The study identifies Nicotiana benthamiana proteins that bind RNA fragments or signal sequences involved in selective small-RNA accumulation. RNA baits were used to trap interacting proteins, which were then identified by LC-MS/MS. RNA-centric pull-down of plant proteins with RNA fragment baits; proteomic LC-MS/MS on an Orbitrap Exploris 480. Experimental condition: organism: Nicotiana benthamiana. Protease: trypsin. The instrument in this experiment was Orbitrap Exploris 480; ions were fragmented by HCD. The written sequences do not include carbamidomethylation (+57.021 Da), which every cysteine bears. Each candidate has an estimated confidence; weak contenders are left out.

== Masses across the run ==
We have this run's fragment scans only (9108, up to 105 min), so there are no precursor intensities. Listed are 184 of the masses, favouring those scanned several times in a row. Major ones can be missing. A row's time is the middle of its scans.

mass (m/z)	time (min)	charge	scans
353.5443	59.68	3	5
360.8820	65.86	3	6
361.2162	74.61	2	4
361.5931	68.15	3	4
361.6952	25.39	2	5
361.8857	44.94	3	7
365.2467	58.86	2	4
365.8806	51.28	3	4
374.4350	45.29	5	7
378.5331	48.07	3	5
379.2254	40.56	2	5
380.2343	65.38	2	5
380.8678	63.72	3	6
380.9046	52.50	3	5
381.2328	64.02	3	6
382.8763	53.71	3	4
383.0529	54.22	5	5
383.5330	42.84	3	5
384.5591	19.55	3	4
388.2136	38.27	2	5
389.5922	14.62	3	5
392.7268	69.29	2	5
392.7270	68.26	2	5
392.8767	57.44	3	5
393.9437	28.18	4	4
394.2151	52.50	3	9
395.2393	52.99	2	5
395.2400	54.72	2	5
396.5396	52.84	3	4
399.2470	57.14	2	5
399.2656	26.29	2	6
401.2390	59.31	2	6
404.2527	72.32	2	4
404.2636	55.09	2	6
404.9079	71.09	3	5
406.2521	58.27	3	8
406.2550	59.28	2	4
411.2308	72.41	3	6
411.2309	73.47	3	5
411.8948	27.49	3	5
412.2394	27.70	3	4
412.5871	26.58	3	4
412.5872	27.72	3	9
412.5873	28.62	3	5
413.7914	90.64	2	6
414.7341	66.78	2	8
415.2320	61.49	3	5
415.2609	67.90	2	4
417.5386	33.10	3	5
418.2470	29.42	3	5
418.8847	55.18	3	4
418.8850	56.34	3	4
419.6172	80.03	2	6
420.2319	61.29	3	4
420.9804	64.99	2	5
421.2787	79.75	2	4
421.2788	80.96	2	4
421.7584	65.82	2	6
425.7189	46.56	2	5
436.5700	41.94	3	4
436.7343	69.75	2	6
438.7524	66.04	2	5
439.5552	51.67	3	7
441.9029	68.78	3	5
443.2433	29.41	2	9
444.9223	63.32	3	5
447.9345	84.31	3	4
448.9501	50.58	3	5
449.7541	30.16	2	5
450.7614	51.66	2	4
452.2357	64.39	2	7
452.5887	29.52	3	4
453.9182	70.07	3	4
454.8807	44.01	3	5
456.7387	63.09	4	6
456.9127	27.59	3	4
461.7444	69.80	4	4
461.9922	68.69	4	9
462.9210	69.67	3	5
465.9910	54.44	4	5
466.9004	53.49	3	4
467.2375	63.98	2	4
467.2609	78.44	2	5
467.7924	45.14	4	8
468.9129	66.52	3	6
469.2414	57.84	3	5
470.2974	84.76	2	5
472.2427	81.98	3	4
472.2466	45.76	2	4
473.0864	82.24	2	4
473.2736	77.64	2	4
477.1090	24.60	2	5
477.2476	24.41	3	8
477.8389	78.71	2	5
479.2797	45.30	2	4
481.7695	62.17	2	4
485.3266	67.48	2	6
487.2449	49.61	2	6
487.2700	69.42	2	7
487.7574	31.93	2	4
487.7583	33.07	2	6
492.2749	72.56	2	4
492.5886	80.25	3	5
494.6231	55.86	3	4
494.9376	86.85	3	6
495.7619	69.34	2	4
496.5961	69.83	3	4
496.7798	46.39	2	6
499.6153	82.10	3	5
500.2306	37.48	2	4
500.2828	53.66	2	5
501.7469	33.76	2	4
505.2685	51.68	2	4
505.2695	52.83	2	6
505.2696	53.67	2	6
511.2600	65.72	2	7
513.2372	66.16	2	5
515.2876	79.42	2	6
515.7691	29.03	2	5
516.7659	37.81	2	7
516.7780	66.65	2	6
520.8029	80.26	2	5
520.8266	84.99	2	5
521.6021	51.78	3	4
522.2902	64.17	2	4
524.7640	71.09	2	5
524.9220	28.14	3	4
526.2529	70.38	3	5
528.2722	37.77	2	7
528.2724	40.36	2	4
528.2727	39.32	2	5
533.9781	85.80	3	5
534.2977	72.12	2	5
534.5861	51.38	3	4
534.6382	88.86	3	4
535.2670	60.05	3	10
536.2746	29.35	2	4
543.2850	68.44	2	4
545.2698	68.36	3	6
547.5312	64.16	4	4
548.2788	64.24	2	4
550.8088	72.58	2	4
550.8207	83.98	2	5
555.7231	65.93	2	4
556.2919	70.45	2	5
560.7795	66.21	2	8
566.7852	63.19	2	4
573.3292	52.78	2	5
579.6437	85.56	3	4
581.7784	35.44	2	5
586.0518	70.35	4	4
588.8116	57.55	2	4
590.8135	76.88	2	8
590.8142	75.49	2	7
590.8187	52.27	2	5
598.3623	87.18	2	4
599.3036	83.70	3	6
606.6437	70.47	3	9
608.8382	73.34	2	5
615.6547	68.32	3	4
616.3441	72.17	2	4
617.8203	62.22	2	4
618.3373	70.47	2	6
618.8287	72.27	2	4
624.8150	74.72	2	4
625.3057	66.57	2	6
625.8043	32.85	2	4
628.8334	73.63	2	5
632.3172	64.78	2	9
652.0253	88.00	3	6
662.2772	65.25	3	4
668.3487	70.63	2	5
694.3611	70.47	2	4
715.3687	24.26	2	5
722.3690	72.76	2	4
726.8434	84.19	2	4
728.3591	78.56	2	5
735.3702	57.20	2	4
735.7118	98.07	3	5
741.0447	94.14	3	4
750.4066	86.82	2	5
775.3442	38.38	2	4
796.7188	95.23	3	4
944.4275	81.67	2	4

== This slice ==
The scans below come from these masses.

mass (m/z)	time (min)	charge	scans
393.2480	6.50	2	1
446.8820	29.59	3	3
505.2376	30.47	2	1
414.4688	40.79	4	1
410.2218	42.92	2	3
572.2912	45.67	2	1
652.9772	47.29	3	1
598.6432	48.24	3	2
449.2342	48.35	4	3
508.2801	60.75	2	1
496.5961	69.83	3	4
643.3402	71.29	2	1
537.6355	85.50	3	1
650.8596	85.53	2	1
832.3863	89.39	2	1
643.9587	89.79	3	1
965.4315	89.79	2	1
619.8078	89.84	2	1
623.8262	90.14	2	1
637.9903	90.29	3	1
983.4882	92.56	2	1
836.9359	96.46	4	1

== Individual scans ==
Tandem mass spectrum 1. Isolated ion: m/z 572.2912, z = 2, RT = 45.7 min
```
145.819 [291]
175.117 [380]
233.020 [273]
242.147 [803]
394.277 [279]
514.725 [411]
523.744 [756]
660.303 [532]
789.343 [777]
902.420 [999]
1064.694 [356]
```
Proposed sequence: LQIEAGNNER - 90%
Peak annotations:
902.420,y8
242.147,b2
789.343,y7
660.303,y6
175.117,y1

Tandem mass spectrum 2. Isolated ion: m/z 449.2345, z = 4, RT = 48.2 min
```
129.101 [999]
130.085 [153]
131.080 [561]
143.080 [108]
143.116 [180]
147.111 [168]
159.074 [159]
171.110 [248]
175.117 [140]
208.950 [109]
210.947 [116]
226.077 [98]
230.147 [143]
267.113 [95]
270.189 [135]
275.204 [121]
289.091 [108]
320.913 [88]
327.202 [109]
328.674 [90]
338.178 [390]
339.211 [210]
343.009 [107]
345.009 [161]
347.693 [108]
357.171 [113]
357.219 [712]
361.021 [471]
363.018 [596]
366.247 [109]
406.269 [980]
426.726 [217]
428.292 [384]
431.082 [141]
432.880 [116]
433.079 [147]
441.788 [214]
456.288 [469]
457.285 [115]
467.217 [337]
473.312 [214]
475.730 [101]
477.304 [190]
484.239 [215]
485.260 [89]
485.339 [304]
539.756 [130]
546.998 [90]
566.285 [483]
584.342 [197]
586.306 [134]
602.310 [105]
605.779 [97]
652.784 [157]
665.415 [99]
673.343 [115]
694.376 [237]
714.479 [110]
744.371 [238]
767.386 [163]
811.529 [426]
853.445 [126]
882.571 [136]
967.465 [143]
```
Proposed sequence: RISVQNEDGTKVEYR - 99%
Peak annotations:
357.219,b3
566.285,y4
456.288,b4
338.178,y2
428.292,a4
467.217,y3
694.376,y5
426.726,y7²⁺
484.239,y8²⁺
339.211,b3-H2O
584.342,b5
967.465,y8
175.117,y1
270.189,b2
539.756,y9-H2O²⁺
347.693,y5²⁺
475.730,y8-NH3²⁺
605.779,y10²⁺

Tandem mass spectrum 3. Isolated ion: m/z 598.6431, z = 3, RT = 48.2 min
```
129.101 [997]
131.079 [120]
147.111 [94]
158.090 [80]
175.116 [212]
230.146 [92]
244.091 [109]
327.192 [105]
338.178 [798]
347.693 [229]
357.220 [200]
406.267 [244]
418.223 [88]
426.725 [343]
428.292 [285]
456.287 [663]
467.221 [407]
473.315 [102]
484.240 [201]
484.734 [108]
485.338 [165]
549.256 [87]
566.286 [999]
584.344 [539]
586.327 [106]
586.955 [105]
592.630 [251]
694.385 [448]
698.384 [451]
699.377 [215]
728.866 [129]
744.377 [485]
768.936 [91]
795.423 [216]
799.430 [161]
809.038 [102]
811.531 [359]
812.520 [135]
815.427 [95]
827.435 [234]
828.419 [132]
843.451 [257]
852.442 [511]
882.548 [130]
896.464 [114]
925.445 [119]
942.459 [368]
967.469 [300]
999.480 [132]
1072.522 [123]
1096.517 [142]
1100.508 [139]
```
The same neutral mass as scan 2, at another charge and at about the same time. Recurring here: that scan's y2, y3, y4, y5, y5²⁺, y7²⁺, y8 and y8²⁺.
Proposed sequence: RISVQNEDGTKVEYR - 99%
Peak annotations:
566.286,y4
338.178,y2
456.287,b4
584.344,b5
852.442,y7
698.384,b6
694.385,y5
467.221,y3
942.459,b8
426.725,y7²⁺
967.469,y8
428.292,a4
592.630,prec-H2O³⁺
827.435,b7
347.693,y5²⁺
795.423,y6
175.116,y1
484.240,y8²⁺
357.220,b3
799.430,a7
1096.517,y9
1100.508,b10
999.480,b9
728.866,b13²⁺
1072.522,a10
244.091,internal NE
230.146,internal TK
549.256,y4-NH3
158.090,y1-NH3

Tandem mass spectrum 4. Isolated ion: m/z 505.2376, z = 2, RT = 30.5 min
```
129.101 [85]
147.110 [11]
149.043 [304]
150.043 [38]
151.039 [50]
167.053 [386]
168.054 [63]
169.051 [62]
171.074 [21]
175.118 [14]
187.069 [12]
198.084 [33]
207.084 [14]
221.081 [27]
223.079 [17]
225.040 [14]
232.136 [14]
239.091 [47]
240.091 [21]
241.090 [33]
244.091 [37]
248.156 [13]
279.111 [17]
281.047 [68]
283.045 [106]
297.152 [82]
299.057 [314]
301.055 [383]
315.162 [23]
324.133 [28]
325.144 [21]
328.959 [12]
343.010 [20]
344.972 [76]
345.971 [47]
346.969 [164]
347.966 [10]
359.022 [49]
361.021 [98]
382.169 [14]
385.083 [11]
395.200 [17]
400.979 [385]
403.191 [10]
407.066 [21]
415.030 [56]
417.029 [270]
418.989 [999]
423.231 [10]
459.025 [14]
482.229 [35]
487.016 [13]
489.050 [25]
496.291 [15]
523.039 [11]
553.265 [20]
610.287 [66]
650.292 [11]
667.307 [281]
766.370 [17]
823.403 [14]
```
Proposed sequence: EGGVGGASYGR - 90%
Peak annotations:
667.307,y7
610.287,y6
244.091,b3
482.229,y4
325.144,b4-H2O
553.265,y5
395.200,y3
766.370,y8
175.118,y1
232.136,y2
823.403,y9
382.169,b5-H2O
187.069,b2
650.292,y7-NH3
403.191,y9-H2O²⁺

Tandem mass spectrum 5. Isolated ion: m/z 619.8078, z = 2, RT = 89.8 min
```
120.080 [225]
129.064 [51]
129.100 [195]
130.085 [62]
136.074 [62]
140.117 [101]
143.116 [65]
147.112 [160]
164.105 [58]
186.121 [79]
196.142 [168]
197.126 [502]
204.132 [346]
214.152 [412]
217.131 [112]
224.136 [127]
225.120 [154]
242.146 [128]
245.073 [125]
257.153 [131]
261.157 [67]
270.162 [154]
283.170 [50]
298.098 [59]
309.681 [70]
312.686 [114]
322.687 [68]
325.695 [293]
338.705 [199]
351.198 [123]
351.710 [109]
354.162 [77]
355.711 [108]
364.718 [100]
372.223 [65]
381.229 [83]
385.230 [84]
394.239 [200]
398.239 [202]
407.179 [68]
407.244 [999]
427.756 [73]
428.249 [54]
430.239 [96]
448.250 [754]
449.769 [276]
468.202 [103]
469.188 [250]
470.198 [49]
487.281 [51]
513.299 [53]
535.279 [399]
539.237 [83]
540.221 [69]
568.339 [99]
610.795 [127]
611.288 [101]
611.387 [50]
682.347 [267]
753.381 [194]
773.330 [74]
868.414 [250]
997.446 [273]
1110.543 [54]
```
Proposed sequence: QLEDAFSPFGK - 99%
Peak annotations:
448.250,y4
214.152,a2
535.279,y5
204.132,y2
997.446,y9
682.347,y6
868.414,y8
469.188,b4-NH3
120.080,Imm-F
129.100,y1-H2O
753.381,y7
147.112,y1
225.120,b2-NH3
242.146,b2
610.795,prec-H2O²⁺
224.136,b2-H2O
245.073,internal ED
351.198,y3
468.202,b4-H2O
611.288,prec-NH3²⁺
430.239,y4-H2O
539.237,b5-H2O
186.121,y2-H2O
354.162,b3-NH3
773.330,b7-H2O
540.221,b5-NH3
130.085,y1-NH3
1110.543,y10

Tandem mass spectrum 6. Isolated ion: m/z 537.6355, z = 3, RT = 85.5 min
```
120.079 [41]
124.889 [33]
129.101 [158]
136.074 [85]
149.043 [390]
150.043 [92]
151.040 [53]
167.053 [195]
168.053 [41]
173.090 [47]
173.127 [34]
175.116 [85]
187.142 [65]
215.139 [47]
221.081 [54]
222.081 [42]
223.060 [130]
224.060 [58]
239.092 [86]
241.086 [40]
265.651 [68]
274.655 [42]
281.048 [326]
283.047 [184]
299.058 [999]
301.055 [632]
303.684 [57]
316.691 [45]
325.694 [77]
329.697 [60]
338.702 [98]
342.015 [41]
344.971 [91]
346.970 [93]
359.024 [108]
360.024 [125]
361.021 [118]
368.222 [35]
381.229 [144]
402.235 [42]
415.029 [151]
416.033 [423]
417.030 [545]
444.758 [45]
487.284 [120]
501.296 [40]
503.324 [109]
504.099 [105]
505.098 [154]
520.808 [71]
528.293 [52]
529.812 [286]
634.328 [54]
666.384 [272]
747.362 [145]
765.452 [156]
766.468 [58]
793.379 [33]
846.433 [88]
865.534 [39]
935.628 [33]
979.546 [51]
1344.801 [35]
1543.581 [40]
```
Proposed sequence: KTVTAMDVVYSLKR - 90%
Peak annotations:
666.384,y5
765.452,y6
747.362,b7
503.324,y4
846.433,b8
136.074,Imm-Y
175.116,y1
979.546,y8
501.296,b5

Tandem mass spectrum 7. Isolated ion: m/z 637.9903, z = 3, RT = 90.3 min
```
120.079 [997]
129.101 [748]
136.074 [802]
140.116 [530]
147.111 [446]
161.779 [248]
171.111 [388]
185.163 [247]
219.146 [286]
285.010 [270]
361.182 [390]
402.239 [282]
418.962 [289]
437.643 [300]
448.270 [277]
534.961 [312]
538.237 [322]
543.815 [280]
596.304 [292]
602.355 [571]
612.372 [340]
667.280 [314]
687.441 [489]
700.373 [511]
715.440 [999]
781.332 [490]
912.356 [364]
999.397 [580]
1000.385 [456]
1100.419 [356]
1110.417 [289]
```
Proposed sequence: KIFVGGIPTSMNEDEFK - 90%
Peak annotations:
715.440,b7
120.079,Imm-F
129.101,y1-H2O
999.397,y8
602.355,b6
781.332,y6
687.441,a7
147.111,y1
361.182,internal FVGG
912.356,y7
538.237,y4
667.280,y5
448.270,b9-H2O²⁺

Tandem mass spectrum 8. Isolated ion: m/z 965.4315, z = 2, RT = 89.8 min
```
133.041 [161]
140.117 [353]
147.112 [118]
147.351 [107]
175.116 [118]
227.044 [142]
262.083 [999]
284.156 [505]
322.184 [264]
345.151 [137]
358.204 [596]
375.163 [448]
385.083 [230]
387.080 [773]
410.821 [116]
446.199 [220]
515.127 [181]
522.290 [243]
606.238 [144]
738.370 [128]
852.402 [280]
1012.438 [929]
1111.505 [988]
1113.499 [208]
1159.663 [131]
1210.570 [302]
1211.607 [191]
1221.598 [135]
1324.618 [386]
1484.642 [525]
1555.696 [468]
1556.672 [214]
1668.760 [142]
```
Proposed sequence: TCLACNVVCNSETVFR - 99%
Peak annotations:
262.083,b2
1111.505,y9
1012.438,y8
1484.642,y12
1555.696,y13
375.163,b3
1324.618,y11
1210.570,y10
852.402,y7
322.184,y2
522.290,y4
446.199,b4
133.041,Imm-C(cam)
606.238,b5
1668.760,y14
738.370,y6
175.116,y1

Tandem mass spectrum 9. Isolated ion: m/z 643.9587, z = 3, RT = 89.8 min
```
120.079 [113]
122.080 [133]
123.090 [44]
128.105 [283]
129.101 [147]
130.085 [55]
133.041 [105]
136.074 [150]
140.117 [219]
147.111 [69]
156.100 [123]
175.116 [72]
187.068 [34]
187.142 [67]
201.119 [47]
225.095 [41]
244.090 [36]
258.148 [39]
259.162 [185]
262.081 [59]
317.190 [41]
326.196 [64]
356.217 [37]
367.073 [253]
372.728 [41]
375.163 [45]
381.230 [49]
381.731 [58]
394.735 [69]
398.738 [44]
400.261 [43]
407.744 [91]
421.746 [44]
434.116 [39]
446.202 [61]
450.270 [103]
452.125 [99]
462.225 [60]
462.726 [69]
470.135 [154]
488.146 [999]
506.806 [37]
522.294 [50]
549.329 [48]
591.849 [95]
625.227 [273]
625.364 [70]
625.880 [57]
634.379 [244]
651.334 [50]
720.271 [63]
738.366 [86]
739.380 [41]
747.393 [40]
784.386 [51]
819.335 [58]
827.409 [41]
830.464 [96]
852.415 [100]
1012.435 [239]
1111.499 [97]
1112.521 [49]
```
The same neutral mass as scan 8, in a different charge state and at about the same time. Shared peaks include scan 8's b3, b4, y1, y4, y6, y7, y8 and y9.
Proposed sequence: TCLACNVVCNSETVFR - 99%
Peak annotations:
1012.435,y8
120.079,Imm-F
133.041,Imm-C(cam)
852.415,y7
1111.499,y9
738.366,y6
175.116,y1
720.271,b6
446.202,b4
262.081,b2
819.335,b7
651.334,y5
522.294,y4
375.163,b3

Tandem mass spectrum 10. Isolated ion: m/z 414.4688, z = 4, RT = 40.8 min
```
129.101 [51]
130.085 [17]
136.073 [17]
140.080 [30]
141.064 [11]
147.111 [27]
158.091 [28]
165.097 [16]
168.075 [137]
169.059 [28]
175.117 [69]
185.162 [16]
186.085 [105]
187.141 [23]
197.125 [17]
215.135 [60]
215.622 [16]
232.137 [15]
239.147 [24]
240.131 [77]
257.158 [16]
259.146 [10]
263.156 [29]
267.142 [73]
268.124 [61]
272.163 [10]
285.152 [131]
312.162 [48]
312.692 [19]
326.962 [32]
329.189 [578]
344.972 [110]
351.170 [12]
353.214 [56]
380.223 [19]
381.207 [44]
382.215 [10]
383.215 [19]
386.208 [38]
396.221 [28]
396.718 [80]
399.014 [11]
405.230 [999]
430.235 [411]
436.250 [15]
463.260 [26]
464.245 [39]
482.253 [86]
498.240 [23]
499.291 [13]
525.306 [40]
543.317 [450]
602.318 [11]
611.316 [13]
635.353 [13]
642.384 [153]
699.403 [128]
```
Proposed sequence: unidentified

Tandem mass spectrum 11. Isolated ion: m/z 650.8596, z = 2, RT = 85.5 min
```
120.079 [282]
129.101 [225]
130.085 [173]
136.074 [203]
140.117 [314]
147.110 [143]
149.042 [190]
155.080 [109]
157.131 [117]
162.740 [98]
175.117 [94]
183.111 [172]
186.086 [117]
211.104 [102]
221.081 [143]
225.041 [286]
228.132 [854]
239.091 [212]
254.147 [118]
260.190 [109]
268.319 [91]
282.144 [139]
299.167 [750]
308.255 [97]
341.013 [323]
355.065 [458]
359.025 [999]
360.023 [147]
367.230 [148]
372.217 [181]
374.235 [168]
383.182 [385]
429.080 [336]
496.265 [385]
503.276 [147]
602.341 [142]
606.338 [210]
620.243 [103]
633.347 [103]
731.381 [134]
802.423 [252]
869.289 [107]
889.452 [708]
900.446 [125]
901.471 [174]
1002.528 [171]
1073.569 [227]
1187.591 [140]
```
Proposed sequence: INALSAEVENLK - 99%
Peak annotations:
228.132,b2
299.167,b3
889.452,y8
802.423,y7
1073.569,y10
129.101,y1-H2O
130.085,y1-NH3
1002.528,y9
374.235,y3
503.276,y4
147.110,y1
602.341,y5
1187.591,y11
282.144,b3-NH3
731.381,y6
260.190,y2
211.104,b2-NH3

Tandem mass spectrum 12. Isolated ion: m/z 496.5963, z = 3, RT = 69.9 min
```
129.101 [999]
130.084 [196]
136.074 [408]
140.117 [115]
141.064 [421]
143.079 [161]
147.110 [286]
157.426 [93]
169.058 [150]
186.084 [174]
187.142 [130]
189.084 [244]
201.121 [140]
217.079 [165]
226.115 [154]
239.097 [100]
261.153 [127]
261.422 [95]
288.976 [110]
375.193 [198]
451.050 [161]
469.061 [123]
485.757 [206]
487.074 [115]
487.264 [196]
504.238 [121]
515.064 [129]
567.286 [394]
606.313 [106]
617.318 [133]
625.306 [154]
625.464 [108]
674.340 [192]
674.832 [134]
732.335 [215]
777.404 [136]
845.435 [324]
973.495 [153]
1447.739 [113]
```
Proposed sequence: ANDTIKLDLENNK - 95%
Peak annotations:
129.101,y1-H2O
845.435,y7
147.110,y1
732.335,y6
375.193,y3
130.084,y1-NH3
487.264,y8²⁺
186.084,b2
169.058,b2-NH3
617.318,y5
261.153,y2
504.238,y4

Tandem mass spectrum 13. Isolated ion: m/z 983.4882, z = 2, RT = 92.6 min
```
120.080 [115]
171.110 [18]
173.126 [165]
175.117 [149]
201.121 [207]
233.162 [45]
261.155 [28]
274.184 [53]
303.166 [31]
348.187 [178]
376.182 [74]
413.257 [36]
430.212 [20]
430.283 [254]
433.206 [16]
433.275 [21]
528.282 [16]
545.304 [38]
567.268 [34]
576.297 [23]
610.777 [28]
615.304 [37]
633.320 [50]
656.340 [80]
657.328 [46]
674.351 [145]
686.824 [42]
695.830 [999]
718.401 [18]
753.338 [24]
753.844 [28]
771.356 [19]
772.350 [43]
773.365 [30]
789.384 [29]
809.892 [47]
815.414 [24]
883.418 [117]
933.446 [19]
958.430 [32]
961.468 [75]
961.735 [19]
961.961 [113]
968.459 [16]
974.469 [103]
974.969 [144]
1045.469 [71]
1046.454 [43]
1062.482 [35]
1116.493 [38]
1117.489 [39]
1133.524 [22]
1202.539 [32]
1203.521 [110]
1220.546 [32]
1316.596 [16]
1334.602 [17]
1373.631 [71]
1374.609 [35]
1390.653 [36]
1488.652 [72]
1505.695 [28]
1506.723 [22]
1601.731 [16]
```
Proposed sequence: TVFIDGLSASWDEDRVR - 99%
Peak annotations:
695.830,y12²⁺
430.283,y3
201.121,b2
348.187,b3
173.126,a2
175.117,y1
674.351,y5
974.969,prec-NH3²⁺
883.418,y15²⁺
120.080,Imm-F
1203.521,y10-NH3
974.469,prec-H2O²⁺
656.340,y5-H2O
376.182,internal FID
1488.652,y13-NH3
1045.469,y8-NH3
1373.631,y12-NH3
274.184,y2
633.320,b6
809.892,y14²⁺
657.328,y5-NH3
233.162,internal FI-CO
772.350,y6-NH3
686.824,y12-H2O²⁺
1117.489,y9-NH3 iso1
545.304,y4
1116.493,y9-NH3
615.304,b6-H2O
413.257,y3-NH3
1390.653,y12
1062.482,y8
567.268,y9²⁺
1202.539,y10-H2O
1220.546,y10
958.430,y7-NH3
789.384,y6
261.155,internal FI
610.777,y10²⁺
1505.695,y13
753.844,y13²⁺ iso1
753.338,y13²⁺
815.414,b8-H2O
576.297,b5
1133.524,y9
771.356,y6-H2O
171.110,internal GL
433.206,internal FIDG
1316.596,y11-NH3
528.282,y4-NH3
1601.731,y14-NH3

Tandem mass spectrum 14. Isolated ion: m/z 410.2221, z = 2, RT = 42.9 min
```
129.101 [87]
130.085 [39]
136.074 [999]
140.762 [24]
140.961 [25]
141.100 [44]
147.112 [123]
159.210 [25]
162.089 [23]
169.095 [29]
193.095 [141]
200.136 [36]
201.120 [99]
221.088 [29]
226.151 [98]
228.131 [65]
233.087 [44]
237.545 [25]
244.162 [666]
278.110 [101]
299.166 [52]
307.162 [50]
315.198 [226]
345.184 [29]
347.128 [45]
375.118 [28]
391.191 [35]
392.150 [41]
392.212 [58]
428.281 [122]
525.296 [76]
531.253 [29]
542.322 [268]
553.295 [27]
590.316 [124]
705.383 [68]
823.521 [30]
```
Proposed sequence: GGYNIAPK - 99%
Peak annotations:
136.074,Imm-Y
244.162,y2
542.322,y5
315.198,y3
193.095,internal GY-CO
147.112,y1
428.281,y4
278.110,b3
226.151,y2-H2O
129.101,y1-H2O
525.296,y5-NH3
705.383,y6
228.131,internal NI
299.166,internal NIA
141.100,internal AP-CO
392.150,b4
130.085,y1-NH3
200.136,internal NI-CO
391.191,internal YNI
221.088,internal GY
169.095,internal AP

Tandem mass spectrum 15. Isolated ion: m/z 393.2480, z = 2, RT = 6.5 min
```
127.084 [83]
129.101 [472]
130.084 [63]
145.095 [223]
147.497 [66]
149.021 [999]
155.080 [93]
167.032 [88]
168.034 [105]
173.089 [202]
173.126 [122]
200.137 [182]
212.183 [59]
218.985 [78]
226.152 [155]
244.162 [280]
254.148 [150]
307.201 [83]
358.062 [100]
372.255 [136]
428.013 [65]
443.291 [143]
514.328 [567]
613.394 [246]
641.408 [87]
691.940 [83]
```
Proposed sequence: TAVAAKPK - 99%
Peak annotations:
514.328,y5
129.101,y1-H2O
244.162,y2
613.394,y6
145.095,a2
173.089,b2
200.137,internal AK
226.152,y2-H2O
254.148,b3-H2O
443.291,y4
372.255,y3
155.080,b2-H2O
307.201,y6²⁺
130.084,y1-NH3

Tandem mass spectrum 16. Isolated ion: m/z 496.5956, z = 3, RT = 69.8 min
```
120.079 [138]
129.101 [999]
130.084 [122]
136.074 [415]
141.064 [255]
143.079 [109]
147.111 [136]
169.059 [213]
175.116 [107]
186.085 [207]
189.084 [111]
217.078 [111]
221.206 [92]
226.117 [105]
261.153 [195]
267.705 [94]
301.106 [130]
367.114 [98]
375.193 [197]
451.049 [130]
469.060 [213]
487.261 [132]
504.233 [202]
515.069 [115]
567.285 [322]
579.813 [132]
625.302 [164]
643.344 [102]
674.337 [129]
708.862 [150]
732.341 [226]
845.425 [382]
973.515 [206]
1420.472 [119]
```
The same precursor as scan 12 and at about the same time. The peaks in common include that scan's b2, y1, y2, y3, y4, y6, y7 and y8²⁺.
Proposed sequence: ANDTIKLDLENNK - 95%
Peak annotations:
129.101,y1-H2O
845.425,y7
732.341,y6
169.059,b2-NH3
186.085,b2
973.515,y8
504.233,y4
375.193,y3
261.153,y2
708.862,y12²⁺
147.111,y1
487.261,y8²⁺
301.106,b3
130.084,y1-NH3

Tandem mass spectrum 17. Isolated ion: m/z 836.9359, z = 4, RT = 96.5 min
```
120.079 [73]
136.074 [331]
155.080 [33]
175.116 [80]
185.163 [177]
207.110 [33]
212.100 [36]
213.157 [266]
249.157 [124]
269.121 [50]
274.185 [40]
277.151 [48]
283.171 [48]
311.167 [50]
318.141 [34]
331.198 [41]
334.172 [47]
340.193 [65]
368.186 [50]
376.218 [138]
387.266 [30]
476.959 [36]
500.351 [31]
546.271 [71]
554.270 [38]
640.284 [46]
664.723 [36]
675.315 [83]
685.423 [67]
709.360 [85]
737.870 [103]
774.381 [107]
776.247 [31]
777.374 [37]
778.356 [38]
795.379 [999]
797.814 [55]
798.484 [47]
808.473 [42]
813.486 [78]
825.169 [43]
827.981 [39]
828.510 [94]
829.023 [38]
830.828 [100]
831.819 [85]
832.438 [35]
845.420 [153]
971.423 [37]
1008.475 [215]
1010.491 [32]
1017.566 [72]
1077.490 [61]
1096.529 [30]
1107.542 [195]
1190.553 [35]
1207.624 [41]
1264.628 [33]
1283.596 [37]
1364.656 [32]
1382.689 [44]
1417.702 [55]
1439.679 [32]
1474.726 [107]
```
Proposed sequence: VLYLGAASGTTVSHVSDLVGPGGVVYAVEFSHR - 90%
Peak annotations:
136.074,Imm-Y
213.157,b2
1008.475,y8
1107.542,y9
185.163,a2
845.420,y7
376.218,b3
249.157,internal LY-CO
1474.726,y14
774.381,y6
737.870,y14²⁺
709.360,y13²⁺
675.315,y5
175.116,y1
120.079,Imm-F
546.271,y4
1417.702,y13
269.121,internal GPGG
311.167,internal VGPG
277.151,internal LY
334.172,internal YLG
554.270,y9²⁺
212.100,internal GPG
832.438,b9
155.080,internal GP
1364.656,y27²⁺

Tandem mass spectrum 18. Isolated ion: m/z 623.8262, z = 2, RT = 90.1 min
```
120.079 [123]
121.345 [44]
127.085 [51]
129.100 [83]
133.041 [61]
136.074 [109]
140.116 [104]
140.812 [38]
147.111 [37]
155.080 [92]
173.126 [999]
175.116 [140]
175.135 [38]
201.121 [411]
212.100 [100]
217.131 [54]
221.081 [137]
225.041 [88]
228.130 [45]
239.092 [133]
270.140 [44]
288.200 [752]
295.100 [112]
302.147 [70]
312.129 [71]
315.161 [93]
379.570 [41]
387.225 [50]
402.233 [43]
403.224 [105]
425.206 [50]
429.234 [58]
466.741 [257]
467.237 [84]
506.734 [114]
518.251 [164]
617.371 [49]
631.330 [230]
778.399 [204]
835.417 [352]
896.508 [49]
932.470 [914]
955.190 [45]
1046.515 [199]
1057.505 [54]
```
Proposed sequence: SINPGFIDDIR - 99%
Peak annotations:
173.126,a2
932.470,y8
288.200,y2
201.121,b2
835.417,y7
466.741,y8²⁺
631.330,y5
778.399,y6
1046.515,y9
518.251,y4
175.116,y1
120.079,Imm-F
403.224,y3
212.100,internal NP
315.161,b3
155.080,internal PG
302.147,internal PGF
127.085,internal PG-CO
228.130,internal IN

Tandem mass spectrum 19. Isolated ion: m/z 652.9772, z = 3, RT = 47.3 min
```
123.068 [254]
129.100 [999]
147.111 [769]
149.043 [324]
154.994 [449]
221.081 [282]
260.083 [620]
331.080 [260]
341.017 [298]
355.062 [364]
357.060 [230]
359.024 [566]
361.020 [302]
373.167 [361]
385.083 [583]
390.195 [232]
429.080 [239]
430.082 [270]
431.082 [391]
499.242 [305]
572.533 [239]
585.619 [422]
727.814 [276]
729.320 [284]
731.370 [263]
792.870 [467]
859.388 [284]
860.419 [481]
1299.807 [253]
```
Proposed sequence: SDGIKDQDTHEEVLNEK - 99%
Peak annotations:
129.100,y1-H2O
147.111,y1
260.083,b3
860.419,y7
792.870,y13²⁺
585.619,y15³⁺
373.167,b4
499.242,y8²⁺
859.388,b8
727.814,b13²⁺
731.370,y6
390.195,y3

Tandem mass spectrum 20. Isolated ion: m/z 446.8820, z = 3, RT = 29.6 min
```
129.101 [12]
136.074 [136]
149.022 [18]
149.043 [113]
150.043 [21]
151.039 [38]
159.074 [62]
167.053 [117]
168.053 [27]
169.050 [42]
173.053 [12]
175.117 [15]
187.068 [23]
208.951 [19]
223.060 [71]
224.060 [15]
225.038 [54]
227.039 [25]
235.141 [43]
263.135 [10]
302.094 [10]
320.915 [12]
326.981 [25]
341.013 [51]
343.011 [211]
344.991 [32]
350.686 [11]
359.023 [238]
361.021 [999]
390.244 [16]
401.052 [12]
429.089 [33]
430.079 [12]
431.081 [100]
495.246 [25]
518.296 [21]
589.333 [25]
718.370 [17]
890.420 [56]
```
Proposed sequence: DAYVGDEAQSKR - 90%
Peak annotations:
136.074,Imm-Y
159.074,a2
890.420,y8
495.246,y9²⁺
589.333,y5
187.068,b2
518.296,y4
718.370,y6
390.244,y3
175.117,y1
350.686,y6-H2O²⁺

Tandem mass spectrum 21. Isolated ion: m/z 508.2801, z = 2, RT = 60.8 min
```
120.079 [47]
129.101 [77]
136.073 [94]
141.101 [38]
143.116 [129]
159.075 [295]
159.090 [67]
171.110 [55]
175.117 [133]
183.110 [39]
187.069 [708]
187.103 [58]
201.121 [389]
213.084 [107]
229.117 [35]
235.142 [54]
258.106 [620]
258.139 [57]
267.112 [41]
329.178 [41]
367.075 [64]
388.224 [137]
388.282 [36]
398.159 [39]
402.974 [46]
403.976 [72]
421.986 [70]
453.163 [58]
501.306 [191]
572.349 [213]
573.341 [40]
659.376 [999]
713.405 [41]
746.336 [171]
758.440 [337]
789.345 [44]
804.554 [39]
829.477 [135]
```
Proposed sequence: DAAVSAIAAAR - 99%
Peak annotations:
659.376,y7
187.069,b2
258.106,b3
758.440,y8
159.075,a2
572.349,y6
501.306,y5
388.224,y4
829.477,y9
175.117,y1
143.116,internal AV-CO
171.110,internal AV
329.178,internal AAVS

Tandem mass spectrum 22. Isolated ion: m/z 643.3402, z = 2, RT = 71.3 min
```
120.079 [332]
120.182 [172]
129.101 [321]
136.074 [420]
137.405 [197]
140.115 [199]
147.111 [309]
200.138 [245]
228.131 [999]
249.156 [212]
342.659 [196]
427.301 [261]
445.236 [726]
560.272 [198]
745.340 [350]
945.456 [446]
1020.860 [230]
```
Proposed sequence: INISIGQDPNSK - 99%
Peak annotations:
228.131,b2
445.236,y4
945.456,y9
745.340,y7
129.101,y1-H2O
147.111,y1
200.138,a2

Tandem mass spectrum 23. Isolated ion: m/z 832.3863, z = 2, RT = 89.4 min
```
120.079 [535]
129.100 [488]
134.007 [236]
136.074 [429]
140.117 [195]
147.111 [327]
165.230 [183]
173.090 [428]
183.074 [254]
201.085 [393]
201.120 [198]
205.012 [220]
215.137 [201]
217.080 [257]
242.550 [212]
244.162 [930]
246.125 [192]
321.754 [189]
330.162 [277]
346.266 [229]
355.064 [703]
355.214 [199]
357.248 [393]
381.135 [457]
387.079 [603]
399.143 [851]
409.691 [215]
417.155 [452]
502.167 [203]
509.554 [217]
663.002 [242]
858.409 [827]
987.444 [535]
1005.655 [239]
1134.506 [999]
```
Proposed sequence: EATDIFEGEEADLPK - 99%
Peak annotations:
1134.506,y10
244.162,y2
399.143,b4-H2O
858.409,y8
987.444,y9
120.079,Imm-F
129.100,y1-H2O
417.155,b4
173.090,a2
357.248,y3
201.085,b2
147.111,y1
330.162,internal TDI
217.080,internal TD
183.074,b2-H2O

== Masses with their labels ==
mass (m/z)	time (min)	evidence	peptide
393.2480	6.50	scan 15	TAVAAKPK
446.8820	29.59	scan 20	DAYVGDEAQSKR
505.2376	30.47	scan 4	EGGVGGASYGR
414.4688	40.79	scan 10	no label
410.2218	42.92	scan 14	GGYNIAPK
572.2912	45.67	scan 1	LQIEAGNNER
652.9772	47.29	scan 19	SDGIKDQDTHEEVLNEK
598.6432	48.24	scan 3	RISVQNEDGTKVEYR
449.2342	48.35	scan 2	RISVQNEDGTKVEYR
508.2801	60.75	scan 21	DAAVSAIAAAR
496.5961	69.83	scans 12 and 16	ANDTIKLDLENNK
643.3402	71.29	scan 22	INISIGQDPNSK
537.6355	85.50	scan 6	KTVTAMDVVYSLKR
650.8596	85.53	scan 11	INALSAEVENLK
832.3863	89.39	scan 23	EATDIFEGEEADLPK
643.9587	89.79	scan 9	TCLACNVVCNSETVFR
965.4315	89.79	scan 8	TCLACNVVCNSETVFR
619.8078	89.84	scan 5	QLEDAFSPFGK
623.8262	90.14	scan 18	SINPGFIDDIR
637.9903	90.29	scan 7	KIFVGGIPTSMNEDEFK
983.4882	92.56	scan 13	TVFIDGLSASWDEDRVR
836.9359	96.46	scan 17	VLYLGAASGTTVSHVSDLVGPGGVVYAVEFSHR